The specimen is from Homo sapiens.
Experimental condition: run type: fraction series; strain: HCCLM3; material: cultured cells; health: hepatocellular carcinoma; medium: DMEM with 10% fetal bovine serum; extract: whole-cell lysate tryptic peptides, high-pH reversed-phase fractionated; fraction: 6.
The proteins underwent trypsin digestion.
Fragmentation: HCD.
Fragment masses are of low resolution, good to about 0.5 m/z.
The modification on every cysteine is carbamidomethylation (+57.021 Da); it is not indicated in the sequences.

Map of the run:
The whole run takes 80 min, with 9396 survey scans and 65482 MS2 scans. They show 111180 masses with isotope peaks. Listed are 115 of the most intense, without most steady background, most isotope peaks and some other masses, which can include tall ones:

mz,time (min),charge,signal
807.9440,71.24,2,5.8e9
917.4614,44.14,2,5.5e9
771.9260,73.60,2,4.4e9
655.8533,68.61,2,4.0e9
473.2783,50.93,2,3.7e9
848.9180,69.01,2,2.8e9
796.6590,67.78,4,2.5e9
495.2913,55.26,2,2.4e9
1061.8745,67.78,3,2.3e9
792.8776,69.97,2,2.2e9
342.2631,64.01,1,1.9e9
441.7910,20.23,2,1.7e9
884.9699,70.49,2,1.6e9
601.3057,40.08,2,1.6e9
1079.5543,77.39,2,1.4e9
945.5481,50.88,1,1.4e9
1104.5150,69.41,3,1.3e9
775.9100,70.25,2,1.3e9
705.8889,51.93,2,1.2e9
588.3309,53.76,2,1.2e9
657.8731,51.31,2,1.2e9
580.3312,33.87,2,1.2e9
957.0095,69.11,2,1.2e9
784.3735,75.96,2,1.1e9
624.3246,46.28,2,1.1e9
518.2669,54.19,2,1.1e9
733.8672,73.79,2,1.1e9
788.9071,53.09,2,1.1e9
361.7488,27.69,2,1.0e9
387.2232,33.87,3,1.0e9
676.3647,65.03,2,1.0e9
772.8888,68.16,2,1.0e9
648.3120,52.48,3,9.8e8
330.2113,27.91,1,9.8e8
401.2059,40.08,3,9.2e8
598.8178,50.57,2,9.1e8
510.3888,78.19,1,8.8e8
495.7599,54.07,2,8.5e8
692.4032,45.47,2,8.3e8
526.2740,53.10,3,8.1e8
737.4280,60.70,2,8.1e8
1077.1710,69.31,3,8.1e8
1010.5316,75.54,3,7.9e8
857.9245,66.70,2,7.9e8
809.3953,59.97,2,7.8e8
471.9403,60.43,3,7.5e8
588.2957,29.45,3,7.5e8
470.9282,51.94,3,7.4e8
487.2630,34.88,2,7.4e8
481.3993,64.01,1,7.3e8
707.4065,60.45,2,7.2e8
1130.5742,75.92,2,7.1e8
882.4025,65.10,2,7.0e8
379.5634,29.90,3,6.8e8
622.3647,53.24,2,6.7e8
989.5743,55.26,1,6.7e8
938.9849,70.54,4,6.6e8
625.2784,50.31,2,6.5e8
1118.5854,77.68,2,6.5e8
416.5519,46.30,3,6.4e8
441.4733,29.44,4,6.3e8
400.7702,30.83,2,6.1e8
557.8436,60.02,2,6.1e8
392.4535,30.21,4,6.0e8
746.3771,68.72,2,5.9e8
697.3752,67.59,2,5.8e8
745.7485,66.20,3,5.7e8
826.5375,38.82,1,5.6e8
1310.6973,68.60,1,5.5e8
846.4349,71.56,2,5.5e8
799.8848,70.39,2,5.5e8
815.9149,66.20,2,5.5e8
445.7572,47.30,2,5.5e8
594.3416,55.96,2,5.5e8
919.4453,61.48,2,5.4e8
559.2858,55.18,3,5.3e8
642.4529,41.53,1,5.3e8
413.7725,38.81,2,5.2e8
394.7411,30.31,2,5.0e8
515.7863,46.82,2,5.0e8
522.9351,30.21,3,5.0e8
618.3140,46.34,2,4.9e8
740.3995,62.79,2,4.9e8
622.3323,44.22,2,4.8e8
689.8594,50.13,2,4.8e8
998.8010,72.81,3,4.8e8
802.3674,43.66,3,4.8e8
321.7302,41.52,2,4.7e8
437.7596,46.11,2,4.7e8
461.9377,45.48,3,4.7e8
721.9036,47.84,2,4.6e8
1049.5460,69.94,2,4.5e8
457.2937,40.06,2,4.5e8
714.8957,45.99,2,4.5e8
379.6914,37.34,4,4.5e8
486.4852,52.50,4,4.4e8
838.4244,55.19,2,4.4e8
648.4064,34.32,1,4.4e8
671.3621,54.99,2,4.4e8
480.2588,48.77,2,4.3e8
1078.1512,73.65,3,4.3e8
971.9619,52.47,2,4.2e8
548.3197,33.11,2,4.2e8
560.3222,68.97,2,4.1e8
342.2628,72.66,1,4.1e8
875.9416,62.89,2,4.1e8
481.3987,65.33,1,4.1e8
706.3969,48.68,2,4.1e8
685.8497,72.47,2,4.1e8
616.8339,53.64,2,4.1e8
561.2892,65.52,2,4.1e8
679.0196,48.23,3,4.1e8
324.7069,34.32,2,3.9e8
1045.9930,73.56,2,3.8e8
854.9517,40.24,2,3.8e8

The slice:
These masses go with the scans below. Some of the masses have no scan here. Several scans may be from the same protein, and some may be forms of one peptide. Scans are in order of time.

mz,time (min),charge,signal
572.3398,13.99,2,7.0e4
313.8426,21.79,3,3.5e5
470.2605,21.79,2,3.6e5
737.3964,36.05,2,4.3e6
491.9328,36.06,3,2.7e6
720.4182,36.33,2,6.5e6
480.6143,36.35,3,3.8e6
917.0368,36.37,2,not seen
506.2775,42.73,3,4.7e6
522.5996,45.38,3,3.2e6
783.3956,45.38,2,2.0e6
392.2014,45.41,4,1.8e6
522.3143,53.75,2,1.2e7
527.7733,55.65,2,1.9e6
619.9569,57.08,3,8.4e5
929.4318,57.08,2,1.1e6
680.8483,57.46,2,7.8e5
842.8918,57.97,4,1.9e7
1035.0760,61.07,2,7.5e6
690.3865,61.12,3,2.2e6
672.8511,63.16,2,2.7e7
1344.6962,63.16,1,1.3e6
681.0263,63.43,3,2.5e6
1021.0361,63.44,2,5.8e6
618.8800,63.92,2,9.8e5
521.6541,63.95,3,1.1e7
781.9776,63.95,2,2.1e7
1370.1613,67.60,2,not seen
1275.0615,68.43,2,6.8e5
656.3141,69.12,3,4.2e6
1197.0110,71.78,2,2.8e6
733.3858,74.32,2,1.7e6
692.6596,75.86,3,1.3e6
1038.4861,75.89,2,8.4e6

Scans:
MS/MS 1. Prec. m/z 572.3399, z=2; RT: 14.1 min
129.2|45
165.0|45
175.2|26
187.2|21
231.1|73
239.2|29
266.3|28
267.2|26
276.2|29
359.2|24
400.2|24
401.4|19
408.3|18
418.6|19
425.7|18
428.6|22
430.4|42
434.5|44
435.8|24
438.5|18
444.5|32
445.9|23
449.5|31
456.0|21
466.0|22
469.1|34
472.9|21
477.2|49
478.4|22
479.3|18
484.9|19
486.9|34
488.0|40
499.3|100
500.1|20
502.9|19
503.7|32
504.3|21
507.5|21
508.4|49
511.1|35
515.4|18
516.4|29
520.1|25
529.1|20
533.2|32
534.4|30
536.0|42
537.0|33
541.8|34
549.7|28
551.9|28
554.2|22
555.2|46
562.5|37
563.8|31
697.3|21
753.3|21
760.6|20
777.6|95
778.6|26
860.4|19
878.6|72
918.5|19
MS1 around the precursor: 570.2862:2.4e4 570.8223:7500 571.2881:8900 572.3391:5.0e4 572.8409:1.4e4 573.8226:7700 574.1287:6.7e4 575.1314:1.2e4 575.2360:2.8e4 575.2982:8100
Labelled peaks: y1 175.2, b2 266.3, y4 430.4, y9++ 508.4, parent-H2O++ 563.8, y7 777.6, y7 M+1 778.6, y8 878.6
Putative IDs:
* KHTPLHLAAR 0.98

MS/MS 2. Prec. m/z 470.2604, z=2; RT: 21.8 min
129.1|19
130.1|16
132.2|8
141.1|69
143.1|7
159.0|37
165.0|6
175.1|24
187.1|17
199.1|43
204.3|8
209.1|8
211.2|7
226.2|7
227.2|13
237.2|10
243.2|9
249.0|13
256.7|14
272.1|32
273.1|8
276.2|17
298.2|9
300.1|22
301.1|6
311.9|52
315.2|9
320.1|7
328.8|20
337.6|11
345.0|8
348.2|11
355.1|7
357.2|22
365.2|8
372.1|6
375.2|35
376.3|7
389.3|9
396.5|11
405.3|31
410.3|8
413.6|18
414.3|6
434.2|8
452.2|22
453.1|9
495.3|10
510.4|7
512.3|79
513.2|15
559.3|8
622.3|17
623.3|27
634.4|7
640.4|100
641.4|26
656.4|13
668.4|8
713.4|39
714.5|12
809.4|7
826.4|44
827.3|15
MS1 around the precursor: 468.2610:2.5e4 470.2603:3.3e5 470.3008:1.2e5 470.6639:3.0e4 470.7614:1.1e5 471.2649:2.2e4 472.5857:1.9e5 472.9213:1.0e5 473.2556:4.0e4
Labelled peaks: imm(W) 159.0, y1 175.1, y4++ 256.7, a2 272.1, y2 276.2, b2 300.1, y3-H2O 357.2, y3 375.2, y3 M+1 376.3, b3-H2O 410.3, y4-NH3 495.3, y4 512.3, y4 M+1 513.2, y5-H2O 622.3, y5-NH3 623.3, y5 640.4, y5 M+1 641.4, y6-NH3 809.4, y6 826.4, y6 M+1 827.3
Putative IDs:
* LWQHVTR 0.99

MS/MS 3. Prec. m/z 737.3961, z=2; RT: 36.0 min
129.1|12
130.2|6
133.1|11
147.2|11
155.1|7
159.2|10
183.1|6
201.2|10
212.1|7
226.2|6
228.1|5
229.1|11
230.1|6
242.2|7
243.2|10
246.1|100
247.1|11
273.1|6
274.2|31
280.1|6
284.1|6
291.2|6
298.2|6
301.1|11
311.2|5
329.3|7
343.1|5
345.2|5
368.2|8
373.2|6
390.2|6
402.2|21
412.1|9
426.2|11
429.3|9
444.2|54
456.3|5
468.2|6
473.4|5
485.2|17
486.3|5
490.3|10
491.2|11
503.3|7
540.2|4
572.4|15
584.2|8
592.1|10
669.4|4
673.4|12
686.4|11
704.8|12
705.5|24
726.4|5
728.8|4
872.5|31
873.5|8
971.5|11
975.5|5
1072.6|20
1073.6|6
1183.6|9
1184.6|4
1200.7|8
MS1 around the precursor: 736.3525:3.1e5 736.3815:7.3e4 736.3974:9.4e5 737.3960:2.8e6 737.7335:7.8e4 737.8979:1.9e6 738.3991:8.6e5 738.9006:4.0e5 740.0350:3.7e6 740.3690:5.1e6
Labelled peaks: y1-H2O 129.1, a1 133.1, y1 147.2, imm(W) 159.2, y2-H2O 228.1, y2-NH3 229.1, y2 or a2 246.1, b2 274.2, y3-H2O 329.3, b3 402.2, y4-H2O 426.2, y4 444.2, b4-H2O 485.2, b4 503.3, y5 572.4, b5-H2O 584.2, y6-NH3 669.4, y6 686.4, y7 872.5, y7 M+1 873.5, y8 971.5, y9 1072.6, y9 M+1 1073.6, y10-NH3 1183.6, y10-NH3 M+1 1184.6, y10 1200.7
Putative IDs:
* CLQTVWNKPTVK 0.99

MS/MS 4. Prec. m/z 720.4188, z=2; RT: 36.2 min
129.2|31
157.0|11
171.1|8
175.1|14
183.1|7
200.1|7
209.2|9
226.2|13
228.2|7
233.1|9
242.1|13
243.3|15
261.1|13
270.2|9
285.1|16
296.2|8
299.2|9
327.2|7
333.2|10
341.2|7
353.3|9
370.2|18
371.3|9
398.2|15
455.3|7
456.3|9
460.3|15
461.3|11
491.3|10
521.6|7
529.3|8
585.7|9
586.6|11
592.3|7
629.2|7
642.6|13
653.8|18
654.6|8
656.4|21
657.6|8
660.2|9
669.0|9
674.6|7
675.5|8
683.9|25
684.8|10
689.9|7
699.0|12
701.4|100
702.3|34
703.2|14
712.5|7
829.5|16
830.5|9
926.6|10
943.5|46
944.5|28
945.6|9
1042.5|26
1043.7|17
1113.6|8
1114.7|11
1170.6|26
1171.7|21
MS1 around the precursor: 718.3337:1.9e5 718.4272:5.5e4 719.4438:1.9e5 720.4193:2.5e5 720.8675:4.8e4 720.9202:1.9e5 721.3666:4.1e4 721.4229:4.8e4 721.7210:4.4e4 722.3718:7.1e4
Labelled peaks: a2 129.2, b2 157.0, y1 175.1, a3 242.1, b3 270.2, a4 299.2, b4 327.2, y3 333.2, a5 or b8++ 370.2, b5 398.2, y5 491.3, y13++ 642.6, y7 701.4, y7 M+1 702.3, y8 829.5, y8 M+1 830.5, y9 943.5, y9 M+1 944.5, y10 1042.5, y10 M+1 1043.7, y11 1113.6, y12 1170.6, y12 M+1 1171.7
Putative IDs:
* GVLGAVNKPLSATGR 0.99

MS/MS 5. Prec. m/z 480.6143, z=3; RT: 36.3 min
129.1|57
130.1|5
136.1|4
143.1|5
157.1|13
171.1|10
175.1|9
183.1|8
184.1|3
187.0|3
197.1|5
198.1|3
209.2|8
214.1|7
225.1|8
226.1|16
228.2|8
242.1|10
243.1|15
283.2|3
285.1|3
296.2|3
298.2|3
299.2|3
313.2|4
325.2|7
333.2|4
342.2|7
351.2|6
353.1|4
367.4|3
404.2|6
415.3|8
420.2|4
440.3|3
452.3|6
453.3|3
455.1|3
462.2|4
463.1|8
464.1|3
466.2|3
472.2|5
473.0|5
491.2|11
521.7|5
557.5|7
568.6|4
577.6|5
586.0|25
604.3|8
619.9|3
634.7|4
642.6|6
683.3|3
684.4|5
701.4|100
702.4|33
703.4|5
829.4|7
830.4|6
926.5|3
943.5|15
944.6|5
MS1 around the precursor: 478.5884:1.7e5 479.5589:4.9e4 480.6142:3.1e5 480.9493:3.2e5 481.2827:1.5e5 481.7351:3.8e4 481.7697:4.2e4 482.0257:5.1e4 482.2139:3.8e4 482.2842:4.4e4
Same neutral mass as scan 4, in a different charge state and at about the same time. Shared peaks include that scan's y1, y3, y5, y7, y8 and y9.
Labelled peaks: a2 129.1, b2 or y1-H2O 157.1, y1 175.1, y2-H2O 214.1, a3 242.1, y3 333.2, y7++ 351.2, y4 404.2, y8++ 415.3, y5 491.2, y11++ 557.5, y12++ 586.0, y6 604.3, y7 701.4, y7 M+1 702.4, y8 829.4, y9 943.5, y9 M+1 944.6
Putative IDs:
* GVLGAVNKPLSATGR 0.99

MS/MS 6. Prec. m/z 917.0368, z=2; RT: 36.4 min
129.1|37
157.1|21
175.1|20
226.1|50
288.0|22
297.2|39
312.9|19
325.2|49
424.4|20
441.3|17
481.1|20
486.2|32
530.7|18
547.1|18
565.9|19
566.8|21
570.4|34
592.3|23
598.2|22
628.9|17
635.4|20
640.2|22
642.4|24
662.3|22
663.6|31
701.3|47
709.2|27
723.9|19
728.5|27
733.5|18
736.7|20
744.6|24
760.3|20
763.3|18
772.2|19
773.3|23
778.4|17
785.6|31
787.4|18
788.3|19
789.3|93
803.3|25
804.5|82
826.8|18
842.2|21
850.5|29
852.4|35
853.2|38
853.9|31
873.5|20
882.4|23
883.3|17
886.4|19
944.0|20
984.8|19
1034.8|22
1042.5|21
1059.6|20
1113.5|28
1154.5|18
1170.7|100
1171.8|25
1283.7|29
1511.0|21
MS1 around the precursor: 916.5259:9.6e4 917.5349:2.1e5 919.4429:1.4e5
Relative to scan 4, the neutral mass is about 393.24 Da heavier. Shared peaks include that scan's y1, y7, y10, y11, y12 and y13++.
Labelled peaks: y1-H2O 157.1, y1 175.1, b2 226.1, b12++ 566.8, a7 635.4, y13++ 642.4, y7 701.3, b9-H2O 773.3, y17++ 804.5, b10-NH3 873.5, y10 1042.5, y11 1113.5, y12 1170.7, y12 M+1 1171.8, y13 1283.7
Putative IDs:
* PKPAGVLGAVNKPLSATGR 0.99

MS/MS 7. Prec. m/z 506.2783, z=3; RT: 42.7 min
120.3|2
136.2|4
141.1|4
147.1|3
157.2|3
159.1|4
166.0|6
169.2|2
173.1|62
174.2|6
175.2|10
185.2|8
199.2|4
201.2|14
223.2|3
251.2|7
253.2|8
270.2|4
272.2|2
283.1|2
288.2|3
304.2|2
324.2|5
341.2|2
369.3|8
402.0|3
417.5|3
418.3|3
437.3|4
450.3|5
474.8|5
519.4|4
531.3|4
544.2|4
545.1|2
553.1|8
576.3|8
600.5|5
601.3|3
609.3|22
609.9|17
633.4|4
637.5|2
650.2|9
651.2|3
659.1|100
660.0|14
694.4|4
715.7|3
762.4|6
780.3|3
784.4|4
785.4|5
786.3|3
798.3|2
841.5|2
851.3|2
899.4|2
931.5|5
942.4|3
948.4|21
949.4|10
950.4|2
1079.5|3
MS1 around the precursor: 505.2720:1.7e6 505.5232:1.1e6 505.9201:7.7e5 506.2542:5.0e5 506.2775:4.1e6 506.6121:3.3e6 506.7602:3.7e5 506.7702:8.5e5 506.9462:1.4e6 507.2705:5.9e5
Labelled peaks: -
Putative IDs: not identified

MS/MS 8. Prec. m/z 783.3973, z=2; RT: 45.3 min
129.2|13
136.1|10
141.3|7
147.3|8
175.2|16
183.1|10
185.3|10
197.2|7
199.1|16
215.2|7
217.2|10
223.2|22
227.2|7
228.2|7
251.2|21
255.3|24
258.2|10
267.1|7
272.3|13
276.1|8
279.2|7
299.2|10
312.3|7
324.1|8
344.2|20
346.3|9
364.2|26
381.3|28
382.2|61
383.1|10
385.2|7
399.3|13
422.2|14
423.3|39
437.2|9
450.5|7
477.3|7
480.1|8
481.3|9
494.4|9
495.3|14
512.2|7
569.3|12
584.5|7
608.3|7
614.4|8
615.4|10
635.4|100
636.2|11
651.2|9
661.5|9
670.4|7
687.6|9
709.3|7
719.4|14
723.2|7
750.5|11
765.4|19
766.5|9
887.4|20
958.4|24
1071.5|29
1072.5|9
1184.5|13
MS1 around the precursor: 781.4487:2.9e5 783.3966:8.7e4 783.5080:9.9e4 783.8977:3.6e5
Labelled peaks: y1 175.2, a2 217.2, b2-H2O 227.2, y2-H2O 258.2, y2 276.1, b3-H2O 364.2, b3 382.2, b3 M+1 383.1, y3 423.3, b4-H2O 477.3, b4 495.3, b5 608.3, y5 635.4, y5 M+1 636.2, y11++ or b6-H2O 661.5, y6 750.5, y7 887.4, y8 958.4, y9 1071.5, y9 M+1 1072.5, y10 1184.5
Putative IDs:
* MIHLLAHDPDFTR 0.99

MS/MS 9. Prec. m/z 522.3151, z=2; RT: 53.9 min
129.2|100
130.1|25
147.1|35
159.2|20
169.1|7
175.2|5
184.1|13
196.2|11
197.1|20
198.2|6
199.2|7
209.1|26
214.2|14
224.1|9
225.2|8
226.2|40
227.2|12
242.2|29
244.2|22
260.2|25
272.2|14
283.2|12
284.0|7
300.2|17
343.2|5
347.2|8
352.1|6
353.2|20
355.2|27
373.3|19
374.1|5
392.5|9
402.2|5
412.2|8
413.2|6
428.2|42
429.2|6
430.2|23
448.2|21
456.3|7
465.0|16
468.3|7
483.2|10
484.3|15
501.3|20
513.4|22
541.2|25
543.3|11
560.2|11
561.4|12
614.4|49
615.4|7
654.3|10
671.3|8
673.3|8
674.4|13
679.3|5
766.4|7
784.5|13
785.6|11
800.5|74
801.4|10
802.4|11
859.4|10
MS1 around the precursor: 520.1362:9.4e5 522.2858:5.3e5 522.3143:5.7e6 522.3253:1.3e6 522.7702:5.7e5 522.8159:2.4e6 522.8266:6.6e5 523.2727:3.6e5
Labelled peaks: y1-H2O 129.2, y1 147.1, imm(W) 159.2, b2-H2O 226.2, y2-H2O 242.2, b2 244.2, y2 260.2, y3-H2O 355.2, y3 373.3, y3 M+1 374.1, a3 402.2, b3-H2O 412.2, b3 430.2, y7++ 465.0, y4-NH3 484.3, y4 501.3, parent-H2O++ 513.4, b4 543.3, y5 614.4, y5 M+1 615.4, b5-NH3 654.3, b5 671.3, b6-H2O 766.4, b6 784.5, y6 800.5, y6 M+1 801.4
Putative IDs:
* DKWIQLLK 0.99

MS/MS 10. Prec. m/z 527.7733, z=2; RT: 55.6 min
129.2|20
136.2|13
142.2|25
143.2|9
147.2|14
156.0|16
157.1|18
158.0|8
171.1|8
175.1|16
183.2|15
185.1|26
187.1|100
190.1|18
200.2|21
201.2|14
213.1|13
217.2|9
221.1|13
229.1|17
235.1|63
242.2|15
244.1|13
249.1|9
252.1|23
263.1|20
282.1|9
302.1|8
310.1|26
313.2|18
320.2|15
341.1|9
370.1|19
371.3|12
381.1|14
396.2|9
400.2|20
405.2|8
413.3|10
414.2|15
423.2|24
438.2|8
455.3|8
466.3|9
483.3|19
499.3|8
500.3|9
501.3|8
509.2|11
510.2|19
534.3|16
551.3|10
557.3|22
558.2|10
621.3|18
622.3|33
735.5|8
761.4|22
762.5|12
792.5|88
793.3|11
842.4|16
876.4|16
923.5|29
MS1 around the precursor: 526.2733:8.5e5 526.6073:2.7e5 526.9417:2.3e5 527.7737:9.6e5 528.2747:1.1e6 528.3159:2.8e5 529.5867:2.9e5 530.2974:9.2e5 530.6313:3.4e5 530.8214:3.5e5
Labelled peaks: imm(Y) 136.2, y1 147.2, a2 235.1, b2 263.1, b3-H2O 302.1, y2 310.1, b3 320.2, y3-H2O 405.2, y3 423.2, y4-NH3 534.3, y4 551.3, y5 622.3, y6 735.5, y7 792.5, y7 M+1 793.3, y8 923.5
Putative IDs:
* MMGLAQLYK 0.65
* MMGLAQIYK 0.35
The I/L forms fit the peaks equally well.

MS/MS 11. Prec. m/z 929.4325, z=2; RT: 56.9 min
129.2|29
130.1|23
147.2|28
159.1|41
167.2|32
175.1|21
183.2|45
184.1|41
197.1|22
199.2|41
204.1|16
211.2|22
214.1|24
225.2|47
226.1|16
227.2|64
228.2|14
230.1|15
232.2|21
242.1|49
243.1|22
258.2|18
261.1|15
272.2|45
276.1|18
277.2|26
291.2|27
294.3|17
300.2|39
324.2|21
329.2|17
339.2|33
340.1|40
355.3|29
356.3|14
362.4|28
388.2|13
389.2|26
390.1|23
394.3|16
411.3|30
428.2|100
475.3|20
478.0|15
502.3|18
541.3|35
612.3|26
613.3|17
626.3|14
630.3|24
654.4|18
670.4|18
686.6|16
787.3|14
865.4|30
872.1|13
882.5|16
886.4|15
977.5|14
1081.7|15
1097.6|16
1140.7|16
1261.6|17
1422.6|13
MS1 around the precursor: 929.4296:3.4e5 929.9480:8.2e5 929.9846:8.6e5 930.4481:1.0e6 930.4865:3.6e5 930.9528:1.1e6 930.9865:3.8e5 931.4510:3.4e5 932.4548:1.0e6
Labelled peaks: y1-H2O 129.2, y1 147.2, y2 204.1, b2-NH3 242.1, y3 291.2, b3-NH3 339.2, y4 362.4, y5 475.3, y6 612.3, y8 886.4, y10-NH3 1097.6, y11 1261.6
Putative IDs:
* [Gln->pyro-Glu]-QM[Oxidation]PLQFDLCNHIASGK 0.98

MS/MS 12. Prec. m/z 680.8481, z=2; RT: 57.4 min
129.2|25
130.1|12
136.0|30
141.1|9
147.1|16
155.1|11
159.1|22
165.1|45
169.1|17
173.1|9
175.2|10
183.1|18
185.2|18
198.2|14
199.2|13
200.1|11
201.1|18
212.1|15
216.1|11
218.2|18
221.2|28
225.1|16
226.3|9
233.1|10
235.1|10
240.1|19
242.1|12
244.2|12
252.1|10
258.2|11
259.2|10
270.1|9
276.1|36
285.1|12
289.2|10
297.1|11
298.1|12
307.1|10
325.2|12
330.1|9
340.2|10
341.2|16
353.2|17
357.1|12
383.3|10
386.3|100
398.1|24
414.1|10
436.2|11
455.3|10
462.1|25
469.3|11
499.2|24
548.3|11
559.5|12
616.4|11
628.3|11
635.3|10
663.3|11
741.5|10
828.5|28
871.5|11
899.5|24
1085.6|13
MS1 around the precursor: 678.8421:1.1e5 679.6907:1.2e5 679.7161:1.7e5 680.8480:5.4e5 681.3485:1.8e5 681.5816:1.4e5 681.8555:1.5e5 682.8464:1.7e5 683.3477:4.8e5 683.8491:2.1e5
Labelled peaks: y1 147.1, imm(W) 159.1, y2-NH3 201.1, y2 218.2, b2 276.1, y3 289.2, y4 386.3, b3 462.1, y5 499.2, y6 628.3, y7 741.5, y8 828.5, y9 899.5, y10 1085.6
Putative IDs:
* M[Oxidation]QWASLELPAAK 0.99

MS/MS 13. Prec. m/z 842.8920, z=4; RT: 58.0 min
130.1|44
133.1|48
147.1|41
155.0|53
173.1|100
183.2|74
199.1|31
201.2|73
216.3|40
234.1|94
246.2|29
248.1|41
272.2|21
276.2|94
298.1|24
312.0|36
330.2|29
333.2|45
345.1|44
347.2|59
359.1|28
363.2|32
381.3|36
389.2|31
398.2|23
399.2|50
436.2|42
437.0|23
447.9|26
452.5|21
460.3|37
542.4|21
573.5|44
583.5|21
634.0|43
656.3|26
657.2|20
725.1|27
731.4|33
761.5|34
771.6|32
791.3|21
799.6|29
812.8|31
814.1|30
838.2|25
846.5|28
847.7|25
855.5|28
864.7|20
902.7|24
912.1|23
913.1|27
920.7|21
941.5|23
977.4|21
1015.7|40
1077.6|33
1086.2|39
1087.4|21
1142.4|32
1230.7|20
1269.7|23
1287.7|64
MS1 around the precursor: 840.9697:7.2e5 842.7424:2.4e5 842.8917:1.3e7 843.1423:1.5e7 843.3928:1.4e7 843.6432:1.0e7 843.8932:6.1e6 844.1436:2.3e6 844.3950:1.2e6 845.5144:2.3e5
Labelled peaks: -
Putative IDs: no confident match

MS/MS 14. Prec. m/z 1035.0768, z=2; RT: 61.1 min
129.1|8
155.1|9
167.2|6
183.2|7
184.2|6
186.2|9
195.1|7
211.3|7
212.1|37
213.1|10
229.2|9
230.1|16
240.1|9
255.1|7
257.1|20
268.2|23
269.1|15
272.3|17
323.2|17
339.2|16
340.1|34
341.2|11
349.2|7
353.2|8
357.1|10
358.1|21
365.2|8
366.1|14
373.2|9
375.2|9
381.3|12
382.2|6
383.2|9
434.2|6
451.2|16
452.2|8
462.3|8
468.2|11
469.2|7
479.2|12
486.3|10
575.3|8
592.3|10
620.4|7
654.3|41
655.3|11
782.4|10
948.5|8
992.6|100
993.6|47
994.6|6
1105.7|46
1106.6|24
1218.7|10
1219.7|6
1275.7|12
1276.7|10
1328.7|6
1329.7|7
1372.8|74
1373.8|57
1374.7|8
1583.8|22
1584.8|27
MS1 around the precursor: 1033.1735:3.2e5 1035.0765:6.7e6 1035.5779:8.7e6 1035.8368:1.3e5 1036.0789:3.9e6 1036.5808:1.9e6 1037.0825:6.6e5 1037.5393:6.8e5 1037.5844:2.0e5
Labelled peaks: b2 129.1, a3 229.2, b3-NH3 240.1, y2-NH3 255.1, b3 257.1, y2 272.3, b4-H2O 340.1, b4 358.1, y3 373.2, b5-H2O 468.2, y4 or b5 486.3, y6 654.3, y6 M+1 655.3, y7 782.4, y9 992.6, y9 M+1 993.6, y10 1105.7, y10 M+1 1106.6, y11 1218.7, y11 M+1 1219.7, y12 1275.7, y12 M+1 1276.7, y13 1372.8, y13 M+1 1373.8, b16 or y15 1583.8
Putative IDs:
* AGQTQPNPGILPIQPALTPR 0.99

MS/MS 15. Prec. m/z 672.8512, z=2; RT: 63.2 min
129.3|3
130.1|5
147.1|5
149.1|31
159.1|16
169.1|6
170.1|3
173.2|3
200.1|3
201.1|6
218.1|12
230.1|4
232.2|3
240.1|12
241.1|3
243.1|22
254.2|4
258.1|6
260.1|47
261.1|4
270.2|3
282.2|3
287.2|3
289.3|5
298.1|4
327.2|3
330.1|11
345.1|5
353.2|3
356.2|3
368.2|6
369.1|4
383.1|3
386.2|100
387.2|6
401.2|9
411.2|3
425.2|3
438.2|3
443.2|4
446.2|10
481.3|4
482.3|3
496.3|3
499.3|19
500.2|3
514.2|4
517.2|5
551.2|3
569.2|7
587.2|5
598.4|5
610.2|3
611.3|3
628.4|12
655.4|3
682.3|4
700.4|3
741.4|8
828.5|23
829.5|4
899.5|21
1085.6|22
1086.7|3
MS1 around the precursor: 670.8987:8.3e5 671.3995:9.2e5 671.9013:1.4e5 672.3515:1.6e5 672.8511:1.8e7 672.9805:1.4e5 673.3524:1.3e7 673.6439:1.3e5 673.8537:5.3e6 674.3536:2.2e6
Against scan 12, this peptide measures about 15.99 Da lighter. Recurring here: that scan's y3, y4, y5, y6, y7, y8, y9 and y10. Moved by the same mass: that scan's b2 to 260.1, b3 to 446.2.
Labelled peaks: y1-NH3 130.1, y1 147.1, imm(W) 159.1, y2-H2O 200.1, y2-NH3 201.1, y2 218.1, a2 232.2, b2-NH3 243.1, b2 260.1, y3 289.3, y4-H2O 368.2, y4 386.2, y4 M+1 387.2, b3 446.2, y5-H2O 481.3, y5 499.3, b4 517.2, b5-NH3 587.2, y6 628.4, y7 741.4, y8 828.5, y8 M+1 829.5, y9 899.5, y10 1085.6, y10 M+1 1086.7
Putative IDs:
* MQWASLELPAAK 0.99

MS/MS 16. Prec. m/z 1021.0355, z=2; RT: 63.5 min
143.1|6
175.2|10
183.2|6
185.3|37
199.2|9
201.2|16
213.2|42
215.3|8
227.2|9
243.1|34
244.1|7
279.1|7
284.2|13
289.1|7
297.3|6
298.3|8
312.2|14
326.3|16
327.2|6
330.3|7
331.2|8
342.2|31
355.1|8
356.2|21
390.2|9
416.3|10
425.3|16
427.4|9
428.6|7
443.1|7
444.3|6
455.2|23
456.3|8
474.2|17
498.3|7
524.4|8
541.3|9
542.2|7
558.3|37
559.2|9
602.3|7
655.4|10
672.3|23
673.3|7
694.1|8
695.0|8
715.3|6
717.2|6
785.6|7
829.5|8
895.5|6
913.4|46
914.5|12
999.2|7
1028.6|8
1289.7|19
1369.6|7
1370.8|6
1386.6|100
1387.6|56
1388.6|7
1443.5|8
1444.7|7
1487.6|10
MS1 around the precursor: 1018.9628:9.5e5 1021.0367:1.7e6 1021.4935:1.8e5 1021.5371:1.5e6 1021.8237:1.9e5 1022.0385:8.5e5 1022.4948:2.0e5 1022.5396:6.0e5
Labelled peaks: y1 175.2, a2 185.3, b2 213.2, y2 289.1, a3 298.3, b3 326.3, y3 390.2, a4 427.4, y4-H2O 443.1, b4 455.2, b4 M+1 456.3, y5-NH3 541.3, y5 558.3, y5 M+1 559.2, b6 655.4, y6 672.3, y6 M+1 673.3, y13++ 694.1, y8-H2O 895.5, y8 913.4, y8 M+1 914.5, y9 1028.6, y12 1289.7, y13 1386.6, y13 M+1 1387.6, y14 1487.6
Putative IDs:
* VILEVTPGGFDQINPATNR 0.99

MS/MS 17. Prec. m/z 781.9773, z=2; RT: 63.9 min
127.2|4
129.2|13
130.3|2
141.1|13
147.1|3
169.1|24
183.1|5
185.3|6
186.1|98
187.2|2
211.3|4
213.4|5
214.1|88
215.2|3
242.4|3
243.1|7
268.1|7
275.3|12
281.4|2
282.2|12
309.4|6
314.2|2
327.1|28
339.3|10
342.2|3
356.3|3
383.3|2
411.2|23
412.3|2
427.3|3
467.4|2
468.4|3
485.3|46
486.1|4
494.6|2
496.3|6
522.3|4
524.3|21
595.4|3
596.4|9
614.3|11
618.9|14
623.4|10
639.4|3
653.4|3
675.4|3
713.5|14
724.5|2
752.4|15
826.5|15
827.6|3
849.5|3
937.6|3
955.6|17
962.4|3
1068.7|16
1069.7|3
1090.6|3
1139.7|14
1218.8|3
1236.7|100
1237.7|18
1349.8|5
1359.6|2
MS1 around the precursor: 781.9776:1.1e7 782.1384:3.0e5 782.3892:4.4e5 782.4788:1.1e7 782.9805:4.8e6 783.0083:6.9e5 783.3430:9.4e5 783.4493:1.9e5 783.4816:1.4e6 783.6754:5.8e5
Labelled peaks: y1-H2O or y2-H2O++ 129.2, y1 147.1, a2 186.1, b2 214.1, y2 275.3, b3 327.1, y4-NH3 468.4, y4 485.3, y4 M+1 486.1, y5-H2O 596.4, y5 614.3, y11++ 618.9, y12++ 675.4, y6 713.5, y7 826.5, y7 M+1 827.6, y8-H2O 937.6, y8 955.6, y9 1068.7, y9 M+1 1069.7, y10 1139.7, y11-H2O 1218.8, y11 1236.7, y11 M+1 1237.7, y12 1349.8
Putative IDs:
* NVIPALELVEPIKK 0.99

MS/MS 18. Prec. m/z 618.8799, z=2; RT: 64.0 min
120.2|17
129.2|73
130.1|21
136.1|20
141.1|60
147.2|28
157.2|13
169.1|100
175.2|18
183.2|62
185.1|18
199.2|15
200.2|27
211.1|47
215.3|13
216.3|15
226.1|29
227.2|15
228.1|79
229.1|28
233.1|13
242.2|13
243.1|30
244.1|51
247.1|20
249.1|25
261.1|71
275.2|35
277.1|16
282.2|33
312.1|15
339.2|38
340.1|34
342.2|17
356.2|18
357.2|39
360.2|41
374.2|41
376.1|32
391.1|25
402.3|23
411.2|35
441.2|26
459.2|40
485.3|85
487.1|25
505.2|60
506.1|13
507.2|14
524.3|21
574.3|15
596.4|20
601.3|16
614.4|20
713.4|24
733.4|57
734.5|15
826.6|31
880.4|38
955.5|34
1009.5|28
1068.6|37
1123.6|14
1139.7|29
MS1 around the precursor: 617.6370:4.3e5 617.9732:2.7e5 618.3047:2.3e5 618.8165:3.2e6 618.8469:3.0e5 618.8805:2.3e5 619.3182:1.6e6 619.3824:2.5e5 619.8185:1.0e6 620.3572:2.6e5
Against scan 17, this peptide measures about 326.19 Da lighter. The two peak together, so the shorter may have broken off the longer in the ion source. The peaks in common include scan 17's y2, y4, y5, y6, y7, y8, y9 and y10.
Labelled peaks: y1-H2O 129.2, a2 141.1, y1 147.2, b2 169.1, y2 275.2, b3 282.2, y6++ 357.2, b4 411.2, y4 485.3, b5 524.3, y5-H2O 596.4, y5 614.4, y6 713.4, y7 826.6, y8 955.5, y9 1068.6, y10 1139.7
Putative IDs:
* PALELVEPIKK 0.99

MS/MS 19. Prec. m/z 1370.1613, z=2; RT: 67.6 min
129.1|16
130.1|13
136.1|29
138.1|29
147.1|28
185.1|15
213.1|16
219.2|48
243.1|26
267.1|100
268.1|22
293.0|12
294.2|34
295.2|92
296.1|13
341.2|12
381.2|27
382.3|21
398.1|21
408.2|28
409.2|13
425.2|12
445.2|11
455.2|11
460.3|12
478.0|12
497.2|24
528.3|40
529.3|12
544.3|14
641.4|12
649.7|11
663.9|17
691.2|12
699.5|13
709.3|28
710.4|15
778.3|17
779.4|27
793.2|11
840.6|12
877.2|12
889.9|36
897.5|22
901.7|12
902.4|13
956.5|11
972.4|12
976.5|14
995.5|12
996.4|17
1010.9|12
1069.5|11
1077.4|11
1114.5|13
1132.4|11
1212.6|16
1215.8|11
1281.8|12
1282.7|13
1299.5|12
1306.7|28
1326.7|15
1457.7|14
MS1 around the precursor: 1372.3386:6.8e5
Labelled peaks: y1-H2O 129.1, y1 147.1, a2 267.1, y2 294.2, b2 295.2, y3 381.2, b3 408.2, y4 528.3, y4 M+1 529.3, y5 691.2, y6 778.3, y14++ 889.9, y16++ 995.5, b12 1457.7
Putative IDs:
* YMLEPDPDKRPDIYQVSYFSFK with an M+1 precursor 0.99

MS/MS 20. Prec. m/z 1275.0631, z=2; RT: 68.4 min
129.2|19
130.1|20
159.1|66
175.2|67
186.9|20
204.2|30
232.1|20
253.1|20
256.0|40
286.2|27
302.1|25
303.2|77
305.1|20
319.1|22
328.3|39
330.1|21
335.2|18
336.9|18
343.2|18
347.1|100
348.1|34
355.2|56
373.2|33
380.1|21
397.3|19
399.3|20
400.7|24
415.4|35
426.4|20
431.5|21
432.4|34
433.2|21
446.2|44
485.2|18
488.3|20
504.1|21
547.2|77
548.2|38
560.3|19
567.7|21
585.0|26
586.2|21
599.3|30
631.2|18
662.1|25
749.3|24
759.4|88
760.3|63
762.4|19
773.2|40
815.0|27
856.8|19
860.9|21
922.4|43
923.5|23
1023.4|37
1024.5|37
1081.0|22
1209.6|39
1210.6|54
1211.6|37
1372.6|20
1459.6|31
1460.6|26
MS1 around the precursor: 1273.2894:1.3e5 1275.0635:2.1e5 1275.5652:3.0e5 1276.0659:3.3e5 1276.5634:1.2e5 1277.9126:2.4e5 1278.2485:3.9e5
Labelled peaks: y1 175.2, y2-NH3 286.2, y2 303.2, a2 319.1, b2-NH3 330.1, b2 347.1, y3 432.4, b3 446.2, y4 547.2, y6 759.4, y7 922.4, y7 M+1 923.5, y8 1023.4, y9 1209.6, y10 1372.6, y11 1459.6, y11 M+1 1460.6
Putative IDs:
* WCVLSGNCISYWTYPDDEKR 0.99

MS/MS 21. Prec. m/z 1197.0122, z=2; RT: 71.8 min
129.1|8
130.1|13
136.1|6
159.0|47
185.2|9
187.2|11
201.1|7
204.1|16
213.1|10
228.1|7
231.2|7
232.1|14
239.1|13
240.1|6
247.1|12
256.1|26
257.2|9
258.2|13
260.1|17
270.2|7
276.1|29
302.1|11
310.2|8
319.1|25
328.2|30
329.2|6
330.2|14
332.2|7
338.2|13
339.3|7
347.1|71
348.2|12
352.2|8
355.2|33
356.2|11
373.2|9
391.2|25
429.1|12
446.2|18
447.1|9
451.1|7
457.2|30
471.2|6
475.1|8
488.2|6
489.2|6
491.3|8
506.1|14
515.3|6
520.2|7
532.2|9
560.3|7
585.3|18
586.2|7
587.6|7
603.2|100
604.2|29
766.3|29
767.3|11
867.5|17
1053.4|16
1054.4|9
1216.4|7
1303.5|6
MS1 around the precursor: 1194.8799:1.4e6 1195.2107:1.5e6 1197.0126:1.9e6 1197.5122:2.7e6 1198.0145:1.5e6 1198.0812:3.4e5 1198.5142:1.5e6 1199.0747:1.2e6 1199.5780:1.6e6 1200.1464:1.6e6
Against scan 20, the neutral mass is about 156.10 Da lighter. Recurring here: scan 20's b2 and b3. Moved by the same mass: scan 20's y3 to 276.1 (y2 here), y4 to 391.2 (y3 here), y6 to 603.2 (y5 here), y7 to 766.3 (y6 here), y8 to 867.5 (y7 here).
Labelled peaks: y1-H2O 129.1, y1-NH3 130.1, imm(Y) 136.1, y2-H2O 258.2, y2 276.1, a2 319.1, b2 347.1, y3-H2O 373.2, y3 391.2, b3-NH3 429.1, b3 446.2, y4-H2O 488.2, y4-NH3 489.2, y4 506.1, y5-H2O 585.3, y5 603.2, y5 M+1 604.2, y6 766.3, y6 M+1 767.3, y7 867.5, y8 1053.4, y8 M+1 1054.4, y9 1216.4, y10 1303.5
Putative IDs:
* WCVLSGNCISYWTYPDDEK 0.99

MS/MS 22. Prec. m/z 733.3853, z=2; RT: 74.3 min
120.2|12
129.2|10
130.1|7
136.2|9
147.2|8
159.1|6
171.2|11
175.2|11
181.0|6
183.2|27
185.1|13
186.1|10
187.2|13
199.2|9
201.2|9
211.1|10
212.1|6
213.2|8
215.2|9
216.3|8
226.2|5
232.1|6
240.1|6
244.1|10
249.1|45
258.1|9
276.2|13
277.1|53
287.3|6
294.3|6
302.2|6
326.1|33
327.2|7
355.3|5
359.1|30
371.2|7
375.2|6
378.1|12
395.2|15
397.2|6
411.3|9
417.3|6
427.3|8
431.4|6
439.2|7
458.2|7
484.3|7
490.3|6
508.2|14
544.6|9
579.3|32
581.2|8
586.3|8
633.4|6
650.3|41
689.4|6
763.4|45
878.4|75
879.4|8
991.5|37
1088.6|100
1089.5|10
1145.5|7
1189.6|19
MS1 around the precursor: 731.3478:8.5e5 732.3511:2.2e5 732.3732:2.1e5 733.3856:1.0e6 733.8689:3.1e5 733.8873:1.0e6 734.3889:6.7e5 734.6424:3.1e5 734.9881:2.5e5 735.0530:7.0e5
Labelled peaks: imm(Y) 136.2, y1 175.2, y2-NH3 215.2, y2 232.1, a2 249.1, b2 277.1, y6++ 326.1, b3 378.1, y3 395.2, y4-H2O 490.3, y4 508.2, y5 579.3, y11-H2O++ 586.3, y6-NH3 633.4, y6 650.3, y7 763.4, y8 878.4, y8 M+1 879.4, y9 991.5, y10 1088.6, y10 M+1 1089.5, y11 1189.6
Putative IDs:
* FETPLDLAALYGR 0.99

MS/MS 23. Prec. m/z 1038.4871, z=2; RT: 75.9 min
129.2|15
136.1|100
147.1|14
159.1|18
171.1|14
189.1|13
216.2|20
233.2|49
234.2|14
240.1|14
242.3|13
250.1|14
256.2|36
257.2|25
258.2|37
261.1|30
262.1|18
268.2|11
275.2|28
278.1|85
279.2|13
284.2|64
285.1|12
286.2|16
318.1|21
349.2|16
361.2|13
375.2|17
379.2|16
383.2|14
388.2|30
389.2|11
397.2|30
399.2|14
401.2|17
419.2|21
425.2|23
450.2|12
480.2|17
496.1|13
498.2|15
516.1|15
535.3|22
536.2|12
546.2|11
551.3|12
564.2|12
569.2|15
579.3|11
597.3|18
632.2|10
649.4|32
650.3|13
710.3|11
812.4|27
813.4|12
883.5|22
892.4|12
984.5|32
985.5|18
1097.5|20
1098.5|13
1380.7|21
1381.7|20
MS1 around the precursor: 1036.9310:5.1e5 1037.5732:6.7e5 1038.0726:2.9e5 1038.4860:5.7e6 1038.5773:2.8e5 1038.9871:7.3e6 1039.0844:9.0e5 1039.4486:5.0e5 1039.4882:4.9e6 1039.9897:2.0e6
Labelled peaks: y1 147.1, imm(W) 159.1, a2 250.1, y2-NH3 258.2, b2-NH3 261.1, y2 275.2, b2 278.1, b3-H2O 361.2, b3 379.2, y3 388.2, y3 M+1 389.2, y4 535.3, b5-NH3 564.2, y5 649.4, y5 M+1 650.3, y6 812.4, y6 M+1 813.4, y7 883.5, y8 984.5, y8 M+1 985.5, y9 1097.5, y9 M+1 1098.5, y11 1380.7, y11 M+1 1381.7
Putative IDs:
* YNTSDDPWLTAYNFLQK 0.99

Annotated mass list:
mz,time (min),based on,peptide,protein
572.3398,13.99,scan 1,KHTPLHLAAR,ANKS1A (or a close relative)
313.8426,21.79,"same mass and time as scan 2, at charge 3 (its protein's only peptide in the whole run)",LWQHVTR,OSBPL5 (rests on one peptide)
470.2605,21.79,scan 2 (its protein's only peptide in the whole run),LWQHVTR,OSBPL5 (rests on one peptide)
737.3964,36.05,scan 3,CLQTVWNKPTVK,PSAP
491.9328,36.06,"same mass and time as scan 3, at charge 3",CLQTVWNKPTVK,PSAP
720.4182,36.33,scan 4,GVLGAVNKPLSATGR,PDS5A
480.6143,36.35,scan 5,GVLGAVNKPLSATGR,PDS5A
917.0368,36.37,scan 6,PKPAGVLGAVNKPLSATGR,PDS5A
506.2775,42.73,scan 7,not assigned,-
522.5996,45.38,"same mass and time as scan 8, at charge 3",MIHLLAHDPDFTR,PDS5A
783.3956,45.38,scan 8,MIHLLAHDPDFTR,PDS5A
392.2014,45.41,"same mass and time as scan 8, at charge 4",MIHLLAHDPDFTR,PDS5A
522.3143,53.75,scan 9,DKWIQLLK,GBE1
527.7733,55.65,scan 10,MMGLAQLYK (I or L uncertain),PDS5A (or a close relative)
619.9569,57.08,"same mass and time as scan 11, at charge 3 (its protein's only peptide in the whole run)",[Gln->pyro-Glu]-QM[Oxidation]PLQFDLCNHIASGK,ZC3H7A (rests on one peptide)
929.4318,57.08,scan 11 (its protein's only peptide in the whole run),[Gln->pyro-Glu]-QM[Oxidation]PLQFDLCNHIASGK,ZC3H7A (rests on one peptide)
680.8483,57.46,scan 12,M[Oxidation]QWASLELPAAK,CHORDC1
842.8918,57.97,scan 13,not assigned,-
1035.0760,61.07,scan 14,AGQTQPNPGILPIQPALTPR,AAK1
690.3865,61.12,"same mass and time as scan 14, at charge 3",AGQTQPNPGILPIQPALTPR,AAK1
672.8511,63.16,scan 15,MQWASLELPAAK,CHORDC1
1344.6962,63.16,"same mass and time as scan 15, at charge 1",MQWASLELPAAK,CHORDC1
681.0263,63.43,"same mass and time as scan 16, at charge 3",VILEVTPGGFDQINPATNR,DNAJC13
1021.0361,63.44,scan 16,VILEVTPGGFDQINPATNR,DNAJC13
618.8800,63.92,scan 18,PALELVEPIKK,PSAP
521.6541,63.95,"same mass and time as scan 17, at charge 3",NVIPALELVEPIKK,PSAP
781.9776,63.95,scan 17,NVIPALELVEPIKK,PSAP
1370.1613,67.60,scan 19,YMLEPDPDKRPDIYQVSYFSFK with an M+1 precursor,AAK1
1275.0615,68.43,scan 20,WCVLSGNCISYWTYPDDEKR,ANLN
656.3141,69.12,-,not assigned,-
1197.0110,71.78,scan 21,WCVLSGNCISYWTYPDDEK,ANLN
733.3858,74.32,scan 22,FETPLDLAALYGR,ANKS1A
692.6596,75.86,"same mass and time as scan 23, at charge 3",YNTSDDPWLTAYNFLQK,PLAA
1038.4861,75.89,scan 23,YNTSDDPWLTAYNFLQK,PLAA

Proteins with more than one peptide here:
- Scans 1 and 22: 2 peptides of Ankyrin repeat and SAM domain-containing protein 1A (ANKS1A, Q92625). These scans cover residues 182-194 and 215-224 of its 1134 residues. 1 of the peptides could also come from a close relative.
- Scans 3, 17 and 18: 3 peptides of Prosaposin (PSAP, P07602). These scans cover residues 48-59 and 291-304 of its 524 residues.
- Scans 4, 5, 6, 8 and 10: 4 peptides of Sister chromatid cohesion protein PDS5 homolog A (PDS5A, Q29RF7). These scans cover residues 419-427, 1005-1017 and 1135-1153 of its 1337 residues. 1 of the peptides could also come from a close relative.
- Scans 14 and 19: 2 peptides of AP2-associated protein kinase 1 (AAK1, Q2M2I8). These scans cover residues 292-313 and 372-391 of its 961 residues.
- Scans 20 and 21: 2 peptides of Anillin (ANLN, Q9NQW6). These scans cover residues 1006-1025 of its 1124 residues.